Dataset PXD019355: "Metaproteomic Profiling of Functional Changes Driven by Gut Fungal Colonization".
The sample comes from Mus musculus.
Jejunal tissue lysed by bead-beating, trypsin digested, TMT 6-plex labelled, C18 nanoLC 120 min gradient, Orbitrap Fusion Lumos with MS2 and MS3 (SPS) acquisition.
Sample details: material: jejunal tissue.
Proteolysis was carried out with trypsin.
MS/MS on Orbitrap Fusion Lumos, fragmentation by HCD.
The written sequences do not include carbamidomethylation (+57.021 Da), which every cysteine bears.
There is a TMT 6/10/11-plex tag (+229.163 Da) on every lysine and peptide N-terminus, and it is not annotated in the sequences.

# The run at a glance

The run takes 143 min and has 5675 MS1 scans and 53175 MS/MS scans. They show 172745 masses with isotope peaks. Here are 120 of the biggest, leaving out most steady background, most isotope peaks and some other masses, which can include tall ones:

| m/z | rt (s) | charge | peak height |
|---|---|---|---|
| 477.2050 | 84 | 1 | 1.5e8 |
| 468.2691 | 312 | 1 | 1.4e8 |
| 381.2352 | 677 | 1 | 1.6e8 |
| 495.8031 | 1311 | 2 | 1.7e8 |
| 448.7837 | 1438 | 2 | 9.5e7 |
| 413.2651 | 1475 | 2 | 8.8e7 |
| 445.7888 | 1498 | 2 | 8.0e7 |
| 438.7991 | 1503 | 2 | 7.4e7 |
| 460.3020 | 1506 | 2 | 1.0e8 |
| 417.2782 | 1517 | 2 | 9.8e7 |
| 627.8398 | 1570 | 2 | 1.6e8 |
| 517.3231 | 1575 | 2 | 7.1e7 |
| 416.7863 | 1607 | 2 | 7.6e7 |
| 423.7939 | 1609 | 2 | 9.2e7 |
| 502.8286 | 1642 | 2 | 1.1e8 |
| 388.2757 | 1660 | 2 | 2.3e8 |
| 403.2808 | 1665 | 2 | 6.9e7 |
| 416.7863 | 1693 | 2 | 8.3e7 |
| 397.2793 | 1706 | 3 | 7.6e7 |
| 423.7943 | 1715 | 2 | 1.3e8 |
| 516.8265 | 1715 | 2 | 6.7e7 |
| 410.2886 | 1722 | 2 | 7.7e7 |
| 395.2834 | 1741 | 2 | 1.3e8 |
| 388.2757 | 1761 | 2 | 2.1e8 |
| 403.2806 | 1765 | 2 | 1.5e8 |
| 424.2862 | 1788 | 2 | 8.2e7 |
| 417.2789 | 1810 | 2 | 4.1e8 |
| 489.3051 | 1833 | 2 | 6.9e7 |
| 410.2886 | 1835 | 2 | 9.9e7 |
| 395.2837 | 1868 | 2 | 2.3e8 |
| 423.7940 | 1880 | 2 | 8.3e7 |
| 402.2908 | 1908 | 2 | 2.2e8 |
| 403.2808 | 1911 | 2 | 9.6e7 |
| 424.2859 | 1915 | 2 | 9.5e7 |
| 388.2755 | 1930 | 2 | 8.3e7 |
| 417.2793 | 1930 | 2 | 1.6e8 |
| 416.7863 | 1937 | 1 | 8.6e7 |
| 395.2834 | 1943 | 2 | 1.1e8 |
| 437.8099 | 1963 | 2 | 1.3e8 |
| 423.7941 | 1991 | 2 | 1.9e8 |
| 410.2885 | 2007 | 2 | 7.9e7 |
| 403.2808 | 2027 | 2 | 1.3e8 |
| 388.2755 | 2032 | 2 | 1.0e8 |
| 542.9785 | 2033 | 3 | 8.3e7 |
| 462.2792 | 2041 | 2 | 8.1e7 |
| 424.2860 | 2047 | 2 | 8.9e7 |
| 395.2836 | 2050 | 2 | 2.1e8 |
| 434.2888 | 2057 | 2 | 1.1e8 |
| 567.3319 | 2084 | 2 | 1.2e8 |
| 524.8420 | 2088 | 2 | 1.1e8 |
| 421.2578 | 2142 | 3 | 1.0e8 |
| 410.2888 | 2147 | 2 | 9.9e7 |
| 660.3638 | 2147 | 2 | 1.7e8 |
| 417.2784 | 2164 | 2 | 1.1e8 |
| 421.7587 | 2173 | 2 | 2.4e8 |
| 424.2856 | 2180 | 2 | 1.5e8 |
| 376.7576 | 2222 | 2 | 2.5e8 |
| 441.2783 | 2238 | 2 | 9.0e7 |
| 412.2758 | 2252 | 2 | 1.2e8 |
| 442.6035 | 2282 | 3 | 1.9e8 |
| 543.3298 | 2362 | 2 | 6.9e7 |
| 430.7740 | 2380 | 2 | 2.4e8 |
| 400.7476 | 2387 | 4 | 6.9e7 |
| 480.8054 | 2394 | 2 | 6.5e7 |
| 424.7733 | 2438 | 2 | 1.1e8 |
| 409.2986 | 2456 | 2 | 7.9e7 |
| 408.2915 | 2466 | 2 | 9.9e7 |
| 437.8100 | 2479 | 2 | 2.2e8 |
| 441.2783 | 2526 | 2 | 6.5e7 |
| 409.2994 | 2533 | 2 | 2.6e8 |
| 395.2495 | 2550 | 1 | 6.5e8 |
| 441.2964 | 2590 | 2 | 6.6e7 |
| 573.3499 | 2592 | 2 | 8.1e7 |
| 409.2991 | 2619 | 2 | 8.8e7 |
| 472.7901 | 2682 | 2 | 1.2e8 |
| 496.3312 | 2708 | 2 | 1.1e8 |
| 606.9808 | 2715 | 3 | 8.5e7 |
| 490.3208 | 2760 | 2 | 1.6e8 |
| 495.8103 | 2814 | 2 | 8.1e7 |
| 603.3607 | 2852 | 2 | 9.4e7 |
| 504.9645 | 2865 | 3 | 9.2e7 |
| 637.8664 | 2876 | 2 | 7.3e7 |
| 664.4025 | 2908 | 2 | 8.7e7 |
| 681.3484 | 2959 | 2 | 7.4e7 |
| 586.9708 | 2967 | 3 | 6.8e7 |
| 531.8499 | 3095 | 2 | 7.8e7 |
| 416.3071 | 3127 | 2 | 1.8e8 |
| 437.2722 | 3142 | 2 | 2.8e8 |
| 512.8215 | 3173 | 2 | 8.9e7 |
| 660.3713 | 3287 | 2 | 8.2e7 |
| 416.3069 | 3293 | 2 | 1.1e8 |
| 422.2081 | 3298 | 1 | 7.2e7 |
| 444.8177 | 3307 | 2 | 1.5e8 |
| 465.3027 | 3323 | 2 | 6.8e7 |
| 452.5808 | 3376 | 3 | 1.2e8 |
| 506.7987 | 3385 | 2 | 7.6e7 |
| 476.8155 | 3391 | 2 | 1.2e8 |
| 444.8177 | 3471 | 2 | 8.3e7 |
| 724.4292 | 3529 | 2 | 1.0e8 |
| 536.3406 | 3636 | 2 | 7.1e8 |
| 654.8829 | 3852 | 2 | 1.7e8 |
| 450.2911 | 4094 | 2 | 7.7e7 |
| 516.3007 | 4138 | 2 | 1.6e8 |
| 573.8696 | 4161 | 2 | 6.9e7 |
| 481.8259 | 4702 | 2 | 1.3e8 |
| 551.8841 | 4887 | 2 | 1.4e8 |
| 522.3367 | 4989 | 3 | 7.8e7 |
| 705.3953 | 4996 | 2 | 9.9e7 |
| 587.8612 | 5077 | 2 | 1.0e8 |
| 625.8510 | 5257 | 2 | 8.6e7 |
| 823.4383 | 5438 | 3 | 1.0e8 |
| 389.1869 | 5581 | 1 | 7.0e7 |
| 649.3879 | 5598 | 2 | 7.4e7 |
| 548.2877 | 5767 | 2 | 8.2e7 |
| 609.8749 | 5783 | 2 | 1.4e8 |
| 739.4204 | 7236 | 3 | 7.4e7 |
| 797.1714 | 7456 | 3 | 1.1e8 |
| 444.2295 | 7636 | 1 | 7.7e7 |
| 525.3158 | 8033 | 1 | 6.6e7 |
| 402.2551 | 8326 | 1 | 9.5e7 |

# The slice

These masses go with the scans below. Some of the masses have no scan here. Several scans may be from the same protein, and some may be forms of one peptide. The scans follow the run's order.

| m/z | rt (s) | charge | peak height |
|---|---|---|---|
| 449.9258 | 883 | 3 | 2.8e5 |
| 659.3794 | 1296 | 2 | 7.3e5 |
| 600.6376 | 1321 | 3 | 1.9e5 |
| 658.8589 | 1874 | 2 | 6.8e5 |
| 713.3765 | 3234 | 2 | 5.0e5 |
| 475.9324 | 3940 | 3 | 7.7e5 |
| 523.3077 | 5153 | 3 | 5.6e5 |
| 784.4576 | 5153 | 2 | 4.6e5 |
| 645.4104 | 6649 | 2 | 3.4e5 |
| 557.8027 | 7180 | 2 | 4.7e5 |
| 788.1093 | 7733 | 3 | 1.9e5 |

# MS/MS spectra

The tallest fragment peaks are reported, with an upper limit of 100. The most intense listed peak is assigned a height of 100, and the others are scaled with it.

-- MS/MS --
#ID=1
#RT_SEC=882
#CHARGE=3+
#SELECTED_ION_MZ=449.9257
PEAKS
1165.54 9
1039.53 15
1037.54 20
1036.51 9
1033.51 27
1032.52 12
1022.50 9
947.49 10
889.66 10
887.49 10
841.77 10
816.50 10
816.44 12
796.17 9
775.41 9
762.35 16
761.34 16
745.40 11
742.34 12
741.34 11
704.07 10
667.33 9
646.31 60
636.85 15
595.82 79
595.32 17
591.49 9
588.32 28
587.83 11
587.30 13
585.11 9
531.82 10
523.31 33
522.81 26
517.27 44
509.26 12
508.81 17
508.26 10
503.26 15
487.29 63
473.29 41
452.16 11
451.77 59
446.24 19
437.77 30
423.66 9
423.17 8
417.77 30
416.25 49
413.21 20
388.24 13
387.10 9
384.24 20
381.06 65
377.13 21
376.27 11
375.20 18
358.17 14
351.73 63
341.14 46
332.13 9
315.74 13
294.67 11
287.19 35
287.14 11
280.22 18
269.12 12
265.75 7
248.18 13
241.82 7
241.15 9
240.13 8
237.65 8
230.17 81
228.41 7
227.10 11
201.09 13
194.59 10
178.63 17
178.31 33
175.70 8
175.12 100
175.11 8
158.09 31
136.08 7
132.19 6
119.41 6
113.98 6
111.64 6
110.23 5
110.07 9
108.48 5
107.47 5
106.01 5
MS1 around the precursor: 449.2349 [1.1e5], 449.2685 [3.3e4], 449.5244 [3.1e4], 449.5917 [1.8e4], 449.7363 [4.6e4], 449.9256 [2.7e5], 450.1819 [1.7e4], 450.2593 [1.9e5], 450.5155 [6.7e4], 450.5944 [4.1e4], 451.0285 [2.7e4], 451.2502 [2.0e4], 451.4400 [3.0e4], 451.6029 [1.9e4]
Explained peaks:
| m/z | ion |
|---|---|
| 158.09 | y1-NH3 |
| 175.12 | y1 |
| 230.17 | cleaved tag |
| 287.14 | y2-NH3 |
| 351.73 | b2^2 |
| 358.17 | y3-NH3 |
| 375.20 | y3 |
| 416.25 | b3^2 |
| 446.24 | y4 |
| 451.77 | b4^2 |
| 487.29 | b5^2 |
| 517.27 | y5 |
| 522.81 | b6^2 |
| 523.31 | b6^2 M+1 |
| 646.31 | y6 |
| 761.34 | y7 |
Best hit: KDEAAAER - confident, 99%

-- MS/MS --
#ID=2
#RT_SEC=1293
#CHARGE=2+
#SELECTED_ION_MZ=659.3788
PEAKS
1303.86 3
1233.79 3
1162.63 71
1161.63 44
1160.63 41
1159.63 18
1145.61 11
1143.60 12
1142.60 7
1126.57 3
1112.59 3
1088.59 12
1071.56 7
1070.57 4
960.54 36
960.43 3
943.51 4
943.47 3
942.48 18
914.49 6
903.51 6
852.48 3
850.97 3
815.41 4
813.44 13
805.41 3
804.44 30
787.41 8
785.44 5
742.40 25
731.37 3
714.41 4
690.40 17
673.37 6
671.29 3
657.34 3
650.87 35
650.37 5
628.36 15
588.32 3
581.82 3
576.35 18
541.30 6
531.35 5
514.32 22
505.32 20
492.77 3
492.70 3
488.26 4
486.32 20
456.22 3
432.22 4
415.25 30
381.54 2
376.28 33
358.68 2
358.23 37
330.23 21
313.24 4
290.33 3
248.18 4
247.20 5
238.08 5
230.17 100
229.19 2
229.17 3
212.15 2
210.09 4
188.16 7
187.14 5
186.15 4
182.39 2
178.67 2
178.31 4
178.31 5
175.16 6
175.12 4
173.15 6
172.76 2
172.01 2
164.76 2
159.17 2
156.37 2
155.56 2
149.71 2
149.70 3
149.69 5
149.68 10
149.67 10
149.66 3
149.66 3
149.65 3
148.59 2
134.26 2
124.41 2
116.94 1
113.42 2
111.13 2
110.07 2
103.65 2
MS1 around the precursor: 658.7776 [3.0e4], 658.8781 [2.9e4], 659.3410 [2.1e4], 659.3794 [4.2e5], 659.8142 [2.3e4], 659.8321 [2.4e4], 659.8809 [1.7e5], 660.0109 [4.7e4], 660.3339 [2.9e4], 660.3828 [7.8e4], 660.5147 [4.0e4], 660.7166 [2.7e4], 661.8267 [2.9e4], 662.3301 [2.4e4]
Explained peaks:
| m/z | ion |
|---|---|
| 230.17 | cleaved tag |
| 330.23 | a1 |
| 358.23 | b1 |
| 376.28 | y1 |
| 415.25 | b2 |
| 486.32 | a3 |
| 505.32 | y2 |
| 514.32 | b3 |
| 576.35 | y3 |
| 628.36 | b4 |
| 650.37 | p-H2O^2 |
| 650.87 | p-NH3^2 |
| 673.37 | y4-NH3 |
| 690.40 | y4 |
| 714.41 | a5 |
| 742.40 | b5 |
| 785.44 | a6 |
| 787.41 | y5-NH3 |
| 804.44 | y5 |
| 813.44 | b6 |
| 903.51 | y6 |
| 914.49 | a7 |
| 942.48 | b7 |
| 943.51 | y7-NH3 |
| 960.54 | y7 |
Best hit: QGVNNAEK - confident, 99%

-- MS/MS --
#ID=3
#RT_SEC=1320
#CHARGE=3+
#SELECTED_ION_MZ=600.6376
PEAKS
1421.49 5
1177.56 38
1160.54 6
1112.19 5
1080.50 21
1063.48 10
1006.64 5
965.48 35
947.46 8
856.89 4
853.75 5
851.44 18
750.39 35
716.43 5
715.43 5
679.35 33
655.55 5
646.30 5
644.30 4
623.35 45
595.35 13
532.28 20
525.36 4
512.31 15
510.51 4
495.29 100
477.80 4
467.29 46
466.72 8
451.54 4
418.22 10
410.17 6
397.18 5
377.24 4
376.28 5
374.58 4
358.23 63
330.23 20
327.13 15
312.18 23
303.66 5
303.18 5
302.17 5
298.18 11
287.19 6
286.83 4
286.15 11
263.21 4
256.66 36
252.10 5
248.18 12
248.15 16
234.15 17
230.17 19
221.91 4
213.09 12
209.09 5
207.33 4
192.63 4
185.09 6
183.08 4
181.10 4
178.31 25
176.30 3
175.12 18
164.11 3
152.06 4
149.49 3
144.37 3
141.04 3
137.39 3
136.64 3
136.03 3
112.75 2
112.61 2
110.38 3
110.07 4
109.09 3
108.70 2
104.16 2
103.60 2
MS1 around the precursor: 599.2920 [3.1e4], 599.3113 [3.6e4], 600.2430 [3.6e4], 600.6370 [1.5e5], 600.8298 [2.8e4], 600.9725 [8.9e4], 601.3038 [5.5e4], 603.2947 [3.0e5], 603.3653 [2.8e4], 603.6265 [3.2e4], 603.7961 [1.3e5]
Explained peaks:
| m/z | ion |
|---|---|
| 110.07 | imm. H |
| 175.12 | y1 |
| 185.09 | internal-PD-CO |
| 213.09 | internal-PD |
| 230.17 | cleaved tag |
| 248.15 | b3^2 |
| 286.15 | y2-NH3 |
| 287.19 | b1 |
| 303.18 | y2 |
| 303.66 | b4-NH3^2 |
| 312.18 | b4^2 |
| 327.13 | internal-PDN |
| 330.23 | a2 |
| 358.23 | b2 |
| 418.22 | b6^2 |
| 466.72 | b7-NH3^2 |
| 467.29 | a3 |
| 495.29 | b3 |
| 532.28 | y4 |
| 595.35 | a4 |
| 623.35 | b4 |
| 644.30 | y11-H2O^2 |
| 679.35 | y5 |
| 750.39 | y6 |
| 851.44 | y7 |
| 947.46 | y8-H2O |
| 965.48 | y8 |
| 1063.48 | y9-NH3 |
| 1080.50 | y9 |
| 1160.54 | y10-NH3 |
| 1177.56 | y10 |
Best hit: GAHQPDNTAFTQQR - confident, 99%

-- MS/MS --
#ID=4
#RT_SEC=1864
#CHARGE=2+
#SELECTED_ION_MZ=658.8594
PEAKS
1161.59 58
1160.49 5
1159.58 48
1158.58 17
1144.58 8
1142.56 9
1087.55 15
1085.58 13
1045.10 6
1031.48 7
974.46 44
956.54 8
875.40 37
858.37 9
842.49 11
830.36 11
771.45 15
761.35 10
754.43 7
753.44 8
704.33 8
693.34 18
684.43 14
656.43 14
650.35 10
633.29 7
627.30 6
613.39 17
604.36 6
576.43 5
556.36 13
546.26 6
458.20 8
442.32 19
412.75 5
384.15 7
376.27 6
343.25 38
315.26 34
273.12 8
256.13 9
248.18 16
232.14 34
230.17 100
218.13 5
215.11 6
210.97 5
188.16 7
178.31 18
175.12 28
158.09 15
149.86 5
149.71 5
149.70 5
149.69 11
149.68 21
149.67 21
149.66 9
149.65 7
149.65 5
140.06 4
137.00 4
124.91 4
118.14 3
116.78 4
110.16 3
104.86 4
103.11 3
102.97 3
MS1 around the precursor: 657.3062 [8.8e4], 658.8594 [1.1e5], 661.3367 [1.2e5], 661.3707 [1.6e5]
Explained peaks:
| m/z | ion |
|---|---|
| 158.09 | y1-NH3 |
| 175.12 | y1 |
| 215.11 | y2-NH3 |
| 230.17 | cleaved tag |
| 232.14 | y2 |
| 273.12 | internal-SAN |
| 315.26 | a1 |
| 343.25 | b1 |
| 442.32 | b2 |
| 458.20 | y4-NH3 |
| 546.26 | y5 |
| 556.36 | b3 |
| 613.39 | b4 |
| 633.29 | y6 |
| 650.35 | p-NH3^2 |
| 656.43 | a5 |
| 684.43 | b5 |
| 704.33 | y7 |
| 753.44 | b6-H2O |
| 754.43 | b6-NH3 |
| 761.35 | y8 |
| 771.45 | b6 |
| 842.49 | b7 |
| 858.37 | y9-NH3 |
| 875.40 | y9 |
| 956.54 | b8 |
| 974.46 | y10 |
| 1085.58 | b9 |
Best hit: LVNGASANEGR - confident, 99%

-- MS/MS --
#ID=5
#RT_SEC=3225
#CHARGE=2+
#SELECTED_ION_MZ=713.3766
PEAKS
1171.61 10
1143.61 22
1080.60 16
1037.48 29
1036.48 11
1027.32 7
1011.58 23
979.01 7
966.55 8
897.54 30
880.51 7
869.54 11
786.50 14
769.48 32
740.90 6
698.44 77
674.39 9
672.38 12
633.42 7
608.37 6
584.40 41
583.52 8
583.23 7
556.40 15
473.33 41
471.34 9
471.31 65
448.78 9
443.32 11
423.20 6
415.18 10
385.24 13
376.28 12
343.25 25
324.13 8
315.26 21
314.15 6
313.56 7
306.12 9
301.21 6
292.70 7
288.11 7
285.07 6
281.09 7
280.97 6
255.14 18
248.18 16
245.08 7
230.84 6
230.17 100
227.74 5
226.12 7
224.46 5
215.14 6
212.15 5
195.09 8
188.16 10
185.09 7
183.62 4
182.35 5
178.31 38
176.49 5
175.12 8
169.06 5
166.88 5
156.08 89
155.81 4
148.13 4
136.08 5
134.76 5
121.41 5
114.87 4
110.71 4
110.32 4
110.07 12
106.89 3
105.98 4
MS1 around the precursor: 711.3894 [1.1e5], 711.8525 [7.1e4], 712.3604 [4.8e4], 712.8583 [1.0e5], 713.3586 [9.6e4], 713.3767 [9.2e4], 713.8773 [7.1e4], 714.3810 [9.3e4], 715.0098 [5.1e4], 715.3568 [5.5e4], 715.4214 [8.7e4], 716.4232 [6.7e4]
Explained peaks:
| m/z | ion |
|---|---|
| 110.07 | imm. H |
| 156.08 | y1 |
| 230.17 | cleaved tag |
| 255.14 | y2 |
| 314.15 | internal-NAQ |
| 315.26 | a1 |
| 343.25 | b1 |
| 415.18 | y3 |
| 443.32 | a2 |
| 471.31 | b2 |
| 556.40 | a3 |
| 584.40 | b3 |
| 698.44 | b4 |
| 769.48 | b5 |
| 869.54 | a6 |
| 880.51 | b6-NH3 |
| 897.54 | b6 |
| 1011.58 | b7 |
| 1143.61 | a8 |
| 1171.61 | b8 |
Best hit: LQINAQNCVH - confident, 99%

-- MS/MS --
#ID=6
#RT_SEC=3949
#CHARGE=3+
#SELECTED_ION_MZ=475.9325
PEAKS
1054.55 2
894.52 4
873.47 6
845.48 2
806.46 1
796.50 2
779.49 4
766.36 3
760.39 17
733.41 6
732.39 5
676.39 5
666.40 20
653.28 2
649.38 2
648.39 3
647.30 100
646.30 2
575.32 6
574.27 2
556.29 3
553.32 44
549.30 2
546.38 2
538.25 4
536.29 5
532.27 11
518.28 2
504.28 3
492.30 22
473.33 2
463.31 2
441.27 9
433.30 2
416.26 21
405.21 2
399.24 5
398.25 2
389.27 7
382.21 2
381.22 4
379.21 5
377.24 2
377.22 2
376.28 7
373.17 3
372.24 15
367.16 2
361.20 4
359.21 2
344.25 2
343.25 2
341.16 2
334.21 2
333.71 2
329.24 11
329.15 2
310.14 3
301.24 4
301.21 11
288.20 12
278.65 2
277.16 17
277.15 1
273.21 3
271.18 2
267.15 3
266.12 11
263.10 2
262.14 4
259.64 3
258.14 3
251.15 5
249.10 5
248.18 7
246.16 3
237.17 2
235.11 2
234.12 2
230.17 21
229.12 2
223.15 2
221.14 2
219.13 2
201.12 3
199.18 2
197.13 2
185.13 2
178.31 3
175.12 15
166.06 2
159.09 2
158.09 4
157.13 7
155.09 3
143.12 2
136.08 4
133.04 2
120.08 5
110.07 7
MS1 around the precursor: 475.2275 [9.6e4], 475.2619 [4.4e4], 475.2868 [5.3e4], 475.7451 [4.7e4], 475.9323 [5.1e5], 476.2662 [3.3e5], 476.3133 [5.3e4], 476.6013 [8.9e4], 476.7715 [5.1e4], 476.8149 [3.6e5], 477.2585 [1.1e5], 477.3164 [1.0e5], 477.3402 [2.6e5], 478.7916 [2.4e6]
Explained peaks:
| m/z | ion |
|---|---|
| 110.07 | imm. H |
| 133.04 | imm. C(cam) |
| 158.09 | y1-NH3 |
| 175.12 | y1 |
| 201.12 | internal-DL-CO |
| 223.15 | internal-LH-CO |
| 229.12 | internal-DL |
| 230.17 | cleaved tag |
| 251.15 | internal-LH |
| 266.12 | internal-HQ |
| 271.18 | y2-NH3 |
| 273.21 | a1 |
| 277.16 | y4^2 |
| 288.20 | y2 |
| 301.21 | b1 |
| 333.71 | y5^2 |
| 344.25 | a2 |
| 372.24 | b2 |
| 379.21 | internal-LHQ |
| 398.25 | y3-H2O |
| 399.24 | y3-NH3 |
| 416.26 | y3 |
| 504.28 | a3 |
| 532.27 | b3 |
| 536.29 | y4-NH3 |
| 553.32 | y4 |
| 647.30 | b4 |
| 649.38 | y5-NH3 |
| 666.40 | y5 |
| 732.39 | a5 |
| 760.39 | b5 |
| 779.49 | y6 |
| 845.48 | a6 |
| 873.47 | b6 |
| 894.52 | y7 |
| 1054.55 | y8 |
Best hit: AACDLLHQLR - confident, 99%

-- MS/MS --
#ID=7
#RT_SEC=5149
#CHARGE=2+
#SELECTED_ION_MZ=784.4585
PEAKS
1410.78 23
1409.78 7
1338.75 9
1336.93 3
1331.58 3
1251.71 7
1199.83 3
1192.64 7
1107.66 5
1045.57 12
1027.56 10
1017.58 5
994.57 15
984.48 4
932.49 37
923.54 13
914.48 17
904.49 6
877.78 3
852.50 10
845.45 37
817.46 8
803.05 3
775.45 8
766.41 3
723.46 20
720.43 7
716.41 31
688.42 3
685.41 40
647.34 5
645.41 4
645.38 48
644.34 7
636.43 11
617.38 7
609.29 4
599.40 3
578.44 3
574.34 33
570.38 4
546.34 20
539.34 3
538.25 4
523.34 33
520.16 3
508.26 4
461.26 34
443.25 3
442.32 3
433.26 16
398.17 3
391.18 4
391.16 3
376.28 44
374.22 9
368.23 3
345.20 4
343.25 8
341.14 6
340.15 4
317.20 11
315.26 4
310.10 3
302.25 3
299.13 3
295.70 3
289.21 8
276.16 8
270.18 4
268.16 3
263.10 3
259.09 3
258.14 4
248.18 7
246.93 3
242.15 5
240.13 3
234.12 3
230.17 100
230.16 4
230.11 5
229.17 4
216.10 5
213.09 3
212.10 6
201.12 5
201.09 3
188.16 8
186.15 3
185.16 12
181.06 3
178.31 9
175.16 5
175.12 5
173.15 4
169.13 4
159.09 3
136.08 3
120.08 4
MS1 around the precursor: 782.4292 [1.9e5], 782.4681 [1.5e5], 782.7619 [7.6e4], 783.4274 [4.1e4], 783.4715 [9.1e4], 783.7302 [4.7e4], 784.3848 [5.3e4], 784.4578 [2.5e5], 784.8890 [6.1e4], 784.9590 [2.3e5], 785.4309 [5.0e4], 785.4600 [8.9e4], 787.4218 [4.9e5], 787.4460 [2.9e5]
Explained peaks:
| m/z | ion |
|---|---|
| 120.08 | imm. F |
| 201.09 | internal-AE |
| 201.12 | internal-SL |
| 230.17 | cleaved tag |
| 240.13 | internal-GSL-H2O |
| 258.14 | internal-GSL |
| 289.21 | a1 |
| 317.20 | b1 |
| 374.22 | b2 |
| 376.28 | y1 |
| 433.26 | a3 |
| 443.25 | b3-H2O |
| 461.26 | b3 |
| 523.34 | y2 |
| 546.34 | a4 |
| 574.34 | b4 |
| 617.38 | a5 |
| 636.43 | y3 |
| 645.38 | b5 |
| 688.42 | a6 |
| 716.41 | b6 |
| 723.46 | y4 |
| 775.45 | p-H2O^2 |
| 817.46 | a7 |
| 845.45 | b7 |
| 852.50 | y5 |
| 904.49 | a8 |
| 914.48 | b8-H2O |
| 923.54 | y6 |
| 932.49 | b8 |
| 994.57 | y7 |
| 1017.58 | a9 |
| 1027.56 | b9-H2O |
| 1045.57 | b9 |
| 1107.66 | y8 |
| 1192.64 | b10 |
| 1251.71 | y10 |
Best hit: SGSLAAESIFK - confident, 99%

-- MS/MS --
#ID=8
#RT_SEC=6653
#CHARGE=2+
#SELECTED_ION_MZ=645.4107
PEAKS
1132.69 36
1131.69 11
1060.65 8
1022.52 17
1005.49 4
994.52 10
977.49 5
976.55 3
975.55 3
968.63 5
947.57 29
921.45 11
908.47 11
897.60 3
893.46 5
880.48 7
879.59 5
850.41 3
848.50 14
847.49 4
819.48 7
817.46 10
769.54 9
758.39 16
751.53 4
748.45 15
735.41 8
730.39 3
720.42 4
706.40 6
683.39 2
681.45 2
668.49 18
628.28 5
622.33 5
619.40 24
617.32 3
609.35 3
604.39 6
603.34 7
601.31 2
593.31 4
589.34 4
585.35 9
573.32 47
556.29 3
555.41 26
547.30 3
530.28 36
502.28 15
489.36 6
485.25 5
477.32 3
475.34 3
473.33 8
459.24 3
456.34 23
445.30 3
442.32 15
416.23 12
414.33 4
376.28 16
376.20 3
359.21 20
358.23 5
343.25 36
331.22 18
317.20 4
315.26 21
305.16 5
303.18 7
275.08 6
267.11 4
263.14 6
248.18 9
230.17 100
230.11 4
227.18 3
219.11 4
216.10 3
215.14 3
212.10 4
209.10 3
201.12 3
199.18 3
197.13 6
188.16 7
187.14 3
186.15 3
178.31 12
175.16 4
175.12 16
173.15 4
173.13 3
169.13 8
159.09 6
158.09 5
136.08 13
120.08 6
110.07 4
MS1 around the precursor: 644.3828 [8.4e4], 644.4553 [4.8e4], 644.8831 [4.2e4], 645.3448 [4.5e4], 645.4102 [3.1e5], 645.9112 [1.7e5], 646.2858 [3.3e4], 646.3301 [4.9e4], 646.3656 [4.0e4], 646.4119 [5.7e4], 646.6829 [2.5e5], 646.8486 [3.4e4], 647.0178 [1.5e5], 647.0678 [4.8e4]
Explained peaks:
| m/z | ion |
|---|---|
| 120.08 | imm. F |
| 158.09 | y1-NH3 |
| 175.12 | y1 |
| 230.17 | cleaved tag |
| 305.16 | y2-NH3 |
| 315.26 | a1 |
| 343.25 | b1 |
| 376.20 | y3-NH3 |
| 414.33 | a2 |
| 442.32 | b2 |
| 555.41 | b3 |
| 622.33 | y5 |
| 668.49 | b4 |
| 735.41 | y6 |
| 751.53 | b5-H2O |
| 769.54 | b5 |
| 848.50 | y7 |
| 879.59 | b6-H2O |
| 897.60 | b6 |
| 947.57 | y8 |
| 968.63 | b7 |
Best hit: IVLLTQAFR - confident, 99%

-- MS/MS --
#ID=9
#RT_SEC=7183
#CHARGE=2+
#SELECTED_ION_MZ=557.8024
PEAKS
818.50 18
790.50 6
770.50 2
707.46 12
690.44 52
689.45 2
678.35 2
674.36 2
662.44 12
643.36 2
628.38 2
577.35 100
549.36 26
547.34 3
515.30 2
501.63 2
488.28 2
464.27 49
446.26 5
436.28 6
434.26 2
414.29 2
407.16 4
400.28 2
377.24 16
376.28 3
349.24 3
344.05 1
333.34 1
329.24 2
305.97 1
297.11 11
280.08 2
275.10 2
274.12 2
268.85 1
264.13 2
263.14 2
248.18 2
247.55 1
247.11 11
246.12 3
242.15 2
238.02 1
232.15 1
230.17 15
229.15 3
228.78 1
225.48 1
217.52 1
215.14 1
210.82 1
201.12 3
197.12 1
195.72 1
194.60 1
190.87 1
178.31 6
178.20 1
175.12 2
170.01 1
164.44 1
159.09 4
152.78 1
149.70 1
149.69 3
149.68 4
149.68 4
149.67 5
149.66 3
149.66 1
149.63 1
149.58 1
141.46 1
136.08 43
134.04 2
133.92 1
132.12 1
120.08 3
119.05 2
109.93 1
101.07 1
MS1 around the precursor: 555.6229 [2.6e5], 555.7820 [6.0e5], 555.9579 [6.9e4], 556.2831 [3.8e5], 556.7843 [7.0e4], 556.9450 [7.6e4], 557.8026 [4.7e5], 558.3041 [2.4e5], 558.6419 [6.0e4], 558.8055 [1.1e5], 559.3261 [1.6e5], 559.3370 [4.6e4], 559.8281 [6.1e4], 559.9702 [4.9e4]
Explained peaks:
| m/z | ion |
|---|---|
| 101.07 | imm. Q |
| 120.08 | imm. F |
| 134.04 | y1 |
| 136.08 | imm. Y |
| 201.12 | internal-SL |
| 230.17 | cleaved tag |
| 242.15 | internal-LQ |
| 297.11 | y2 |
| 349.24 | a1 |
| 377.24 | b1 |
| 407.16 | y3-H2O |
| 436.28 | a2 |
| 446.26 | b2-H2O |
| 464.27 | b2 |
| 549.36 | a3 |
| 577.35 | b3 |
| 662.44 | a4 |
| 690.44 | b4 |
| 790.50 | a5 |
| 818.50 | b5 |
Best hit: FSLLQYD - probable, 95%

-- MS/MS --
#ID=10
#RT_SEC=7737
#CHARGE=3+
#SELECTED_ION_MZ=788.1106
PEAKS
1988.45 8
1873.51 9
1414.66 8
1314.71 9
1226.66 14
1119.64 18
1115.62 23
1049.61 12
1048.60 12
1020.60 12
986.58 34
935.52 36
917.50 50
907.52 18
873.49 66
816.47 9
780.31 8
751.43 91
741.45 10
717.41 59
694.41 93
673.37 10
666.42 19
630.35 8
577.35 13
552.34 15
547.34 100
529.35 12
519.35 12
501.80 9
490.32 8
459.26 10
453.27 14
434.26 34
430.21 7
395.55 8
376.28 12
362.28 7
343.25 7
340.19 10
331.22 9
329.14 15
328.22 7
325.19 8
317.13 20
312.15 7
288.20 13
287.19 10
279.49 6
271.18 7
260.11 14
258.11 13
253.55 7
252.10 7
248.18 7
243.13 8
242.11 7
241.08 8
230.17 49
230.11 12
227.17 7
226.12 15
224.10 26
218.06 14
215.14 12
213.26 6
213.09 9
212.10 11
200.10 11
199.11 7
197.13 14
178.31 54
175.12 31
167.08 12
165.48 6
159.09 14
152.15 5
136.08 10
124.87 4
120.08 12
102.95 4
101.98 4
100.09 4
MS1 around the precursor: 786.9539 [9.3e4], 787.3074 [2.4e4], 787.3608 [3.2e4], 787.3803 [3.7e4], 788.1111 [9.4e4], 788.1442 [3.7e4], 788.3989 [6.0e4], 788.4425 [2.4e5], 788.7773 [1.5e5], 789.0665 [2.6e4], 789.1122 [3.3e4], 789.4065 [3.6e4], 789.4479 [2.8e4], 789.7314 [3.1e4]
Explained peaks:
| m/z | ion |
|---|---|
| 120.08 | imm. F |
| 175.12 | y1 |
| 200.10 | internal-AQ |
| 215.14 | internal-EL-CO |
| 218.06 | internal-GC |
| 224.10 | internal-GPS-H2O |
| 227.17 | internal-LI |
| 230.11 | internal-QE-CO |
| 230.17 | cleaved tag |
| 242.11 | internal-GPS |
| 243.13 | internal-EL |
| 258.11 | internal-QE |
| 260.11 | internal-CV |
| 271.18 | y2-NH3 |
| 287.19 | b1 |
| 288.20 | y2 |
| 317.13 | internal-VGC |
| 329.14 | internal-AQE |
| 430.21 | internal-GCVL |
| 434.26 | b2 |
| 519.35 | a3 |
| 547.34 | b3 |
| 666.42 | a4 |
| 694.41 | b4 |
| 717.41 | y6 |
| 751.43 | b5 |
| 816.47 | y7 |
| 873.49 | y8 |
| 907.52 | a7 |
| 917.50 | b7-H2O |
| 935.52 | b7 |
| 986.58 | y9 |
| 1020.60 | a8 |
| 1048.60 | b8 |
| 1049.61 | b8 M+1 |
| 1115.62 | y10 |
| 1119.64 | b9 |
| 1226.66 | y11-NH3 |
| 1314.71 | y12 |
Best hit: GFLFGPSLAQELGVGCVLIR - confident, 99%

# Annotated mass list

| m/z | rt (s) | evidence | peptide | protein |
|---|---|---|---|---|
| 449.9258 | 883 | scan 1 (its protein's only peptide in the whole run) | KDEAAAER | Slc2a5 (rests on one peptide) |
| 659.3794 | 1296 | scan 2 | QGVNNAEK | Gls |
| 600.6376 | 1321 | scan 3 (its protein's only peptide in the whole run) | GAHQPDNTAFTQQR | Tmem30b (rests on one peptide) |
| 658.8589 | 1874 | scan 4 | LVNGASANEGR | Lgals3bp |
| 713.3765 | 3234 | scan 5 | LQINAQNCVH | Etfdh |
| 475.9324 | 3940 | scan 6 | AACDLLHQLR | Aprt |
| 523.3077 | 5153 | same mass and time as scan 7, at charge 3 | SGSLAAESIFK | Etfdh |
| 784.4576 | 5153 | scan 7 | SGSLAAESIFK | Etfdh |
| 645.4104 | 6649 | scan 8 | IVLLTQAFR | Gls (or a close relative) |
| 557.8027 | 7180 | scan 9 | FSLLQYD | Aprt |
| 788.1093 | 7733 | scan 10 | GFLFGPSLAQELGVGCVLIR | Aprt |

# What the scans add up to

- Scans 2 and 8: 2 peptides of Glutaminase kidney isoform, mitochondrial (Gls, D3Z7P3). These scans cover residues 213-221 and 352-359 of its 674 residues. 1 of the peptides could also come from a close relative.
- Scans 5 and 7: 2 peptides of Electron transfer flavoprotein-ubiquinone oxidoreductase, mitochondrial (Etfdh, Q921G7). These scans cover residues 405-415 and 578-587 of its 616 residues.
- Scans 6, 9 and 10: 3 peptides of Adenine phosphoribosyltransferase (Aprt, P08030). These scans cover residues 68-87, 138-147 and 174-180 of its 180 residues.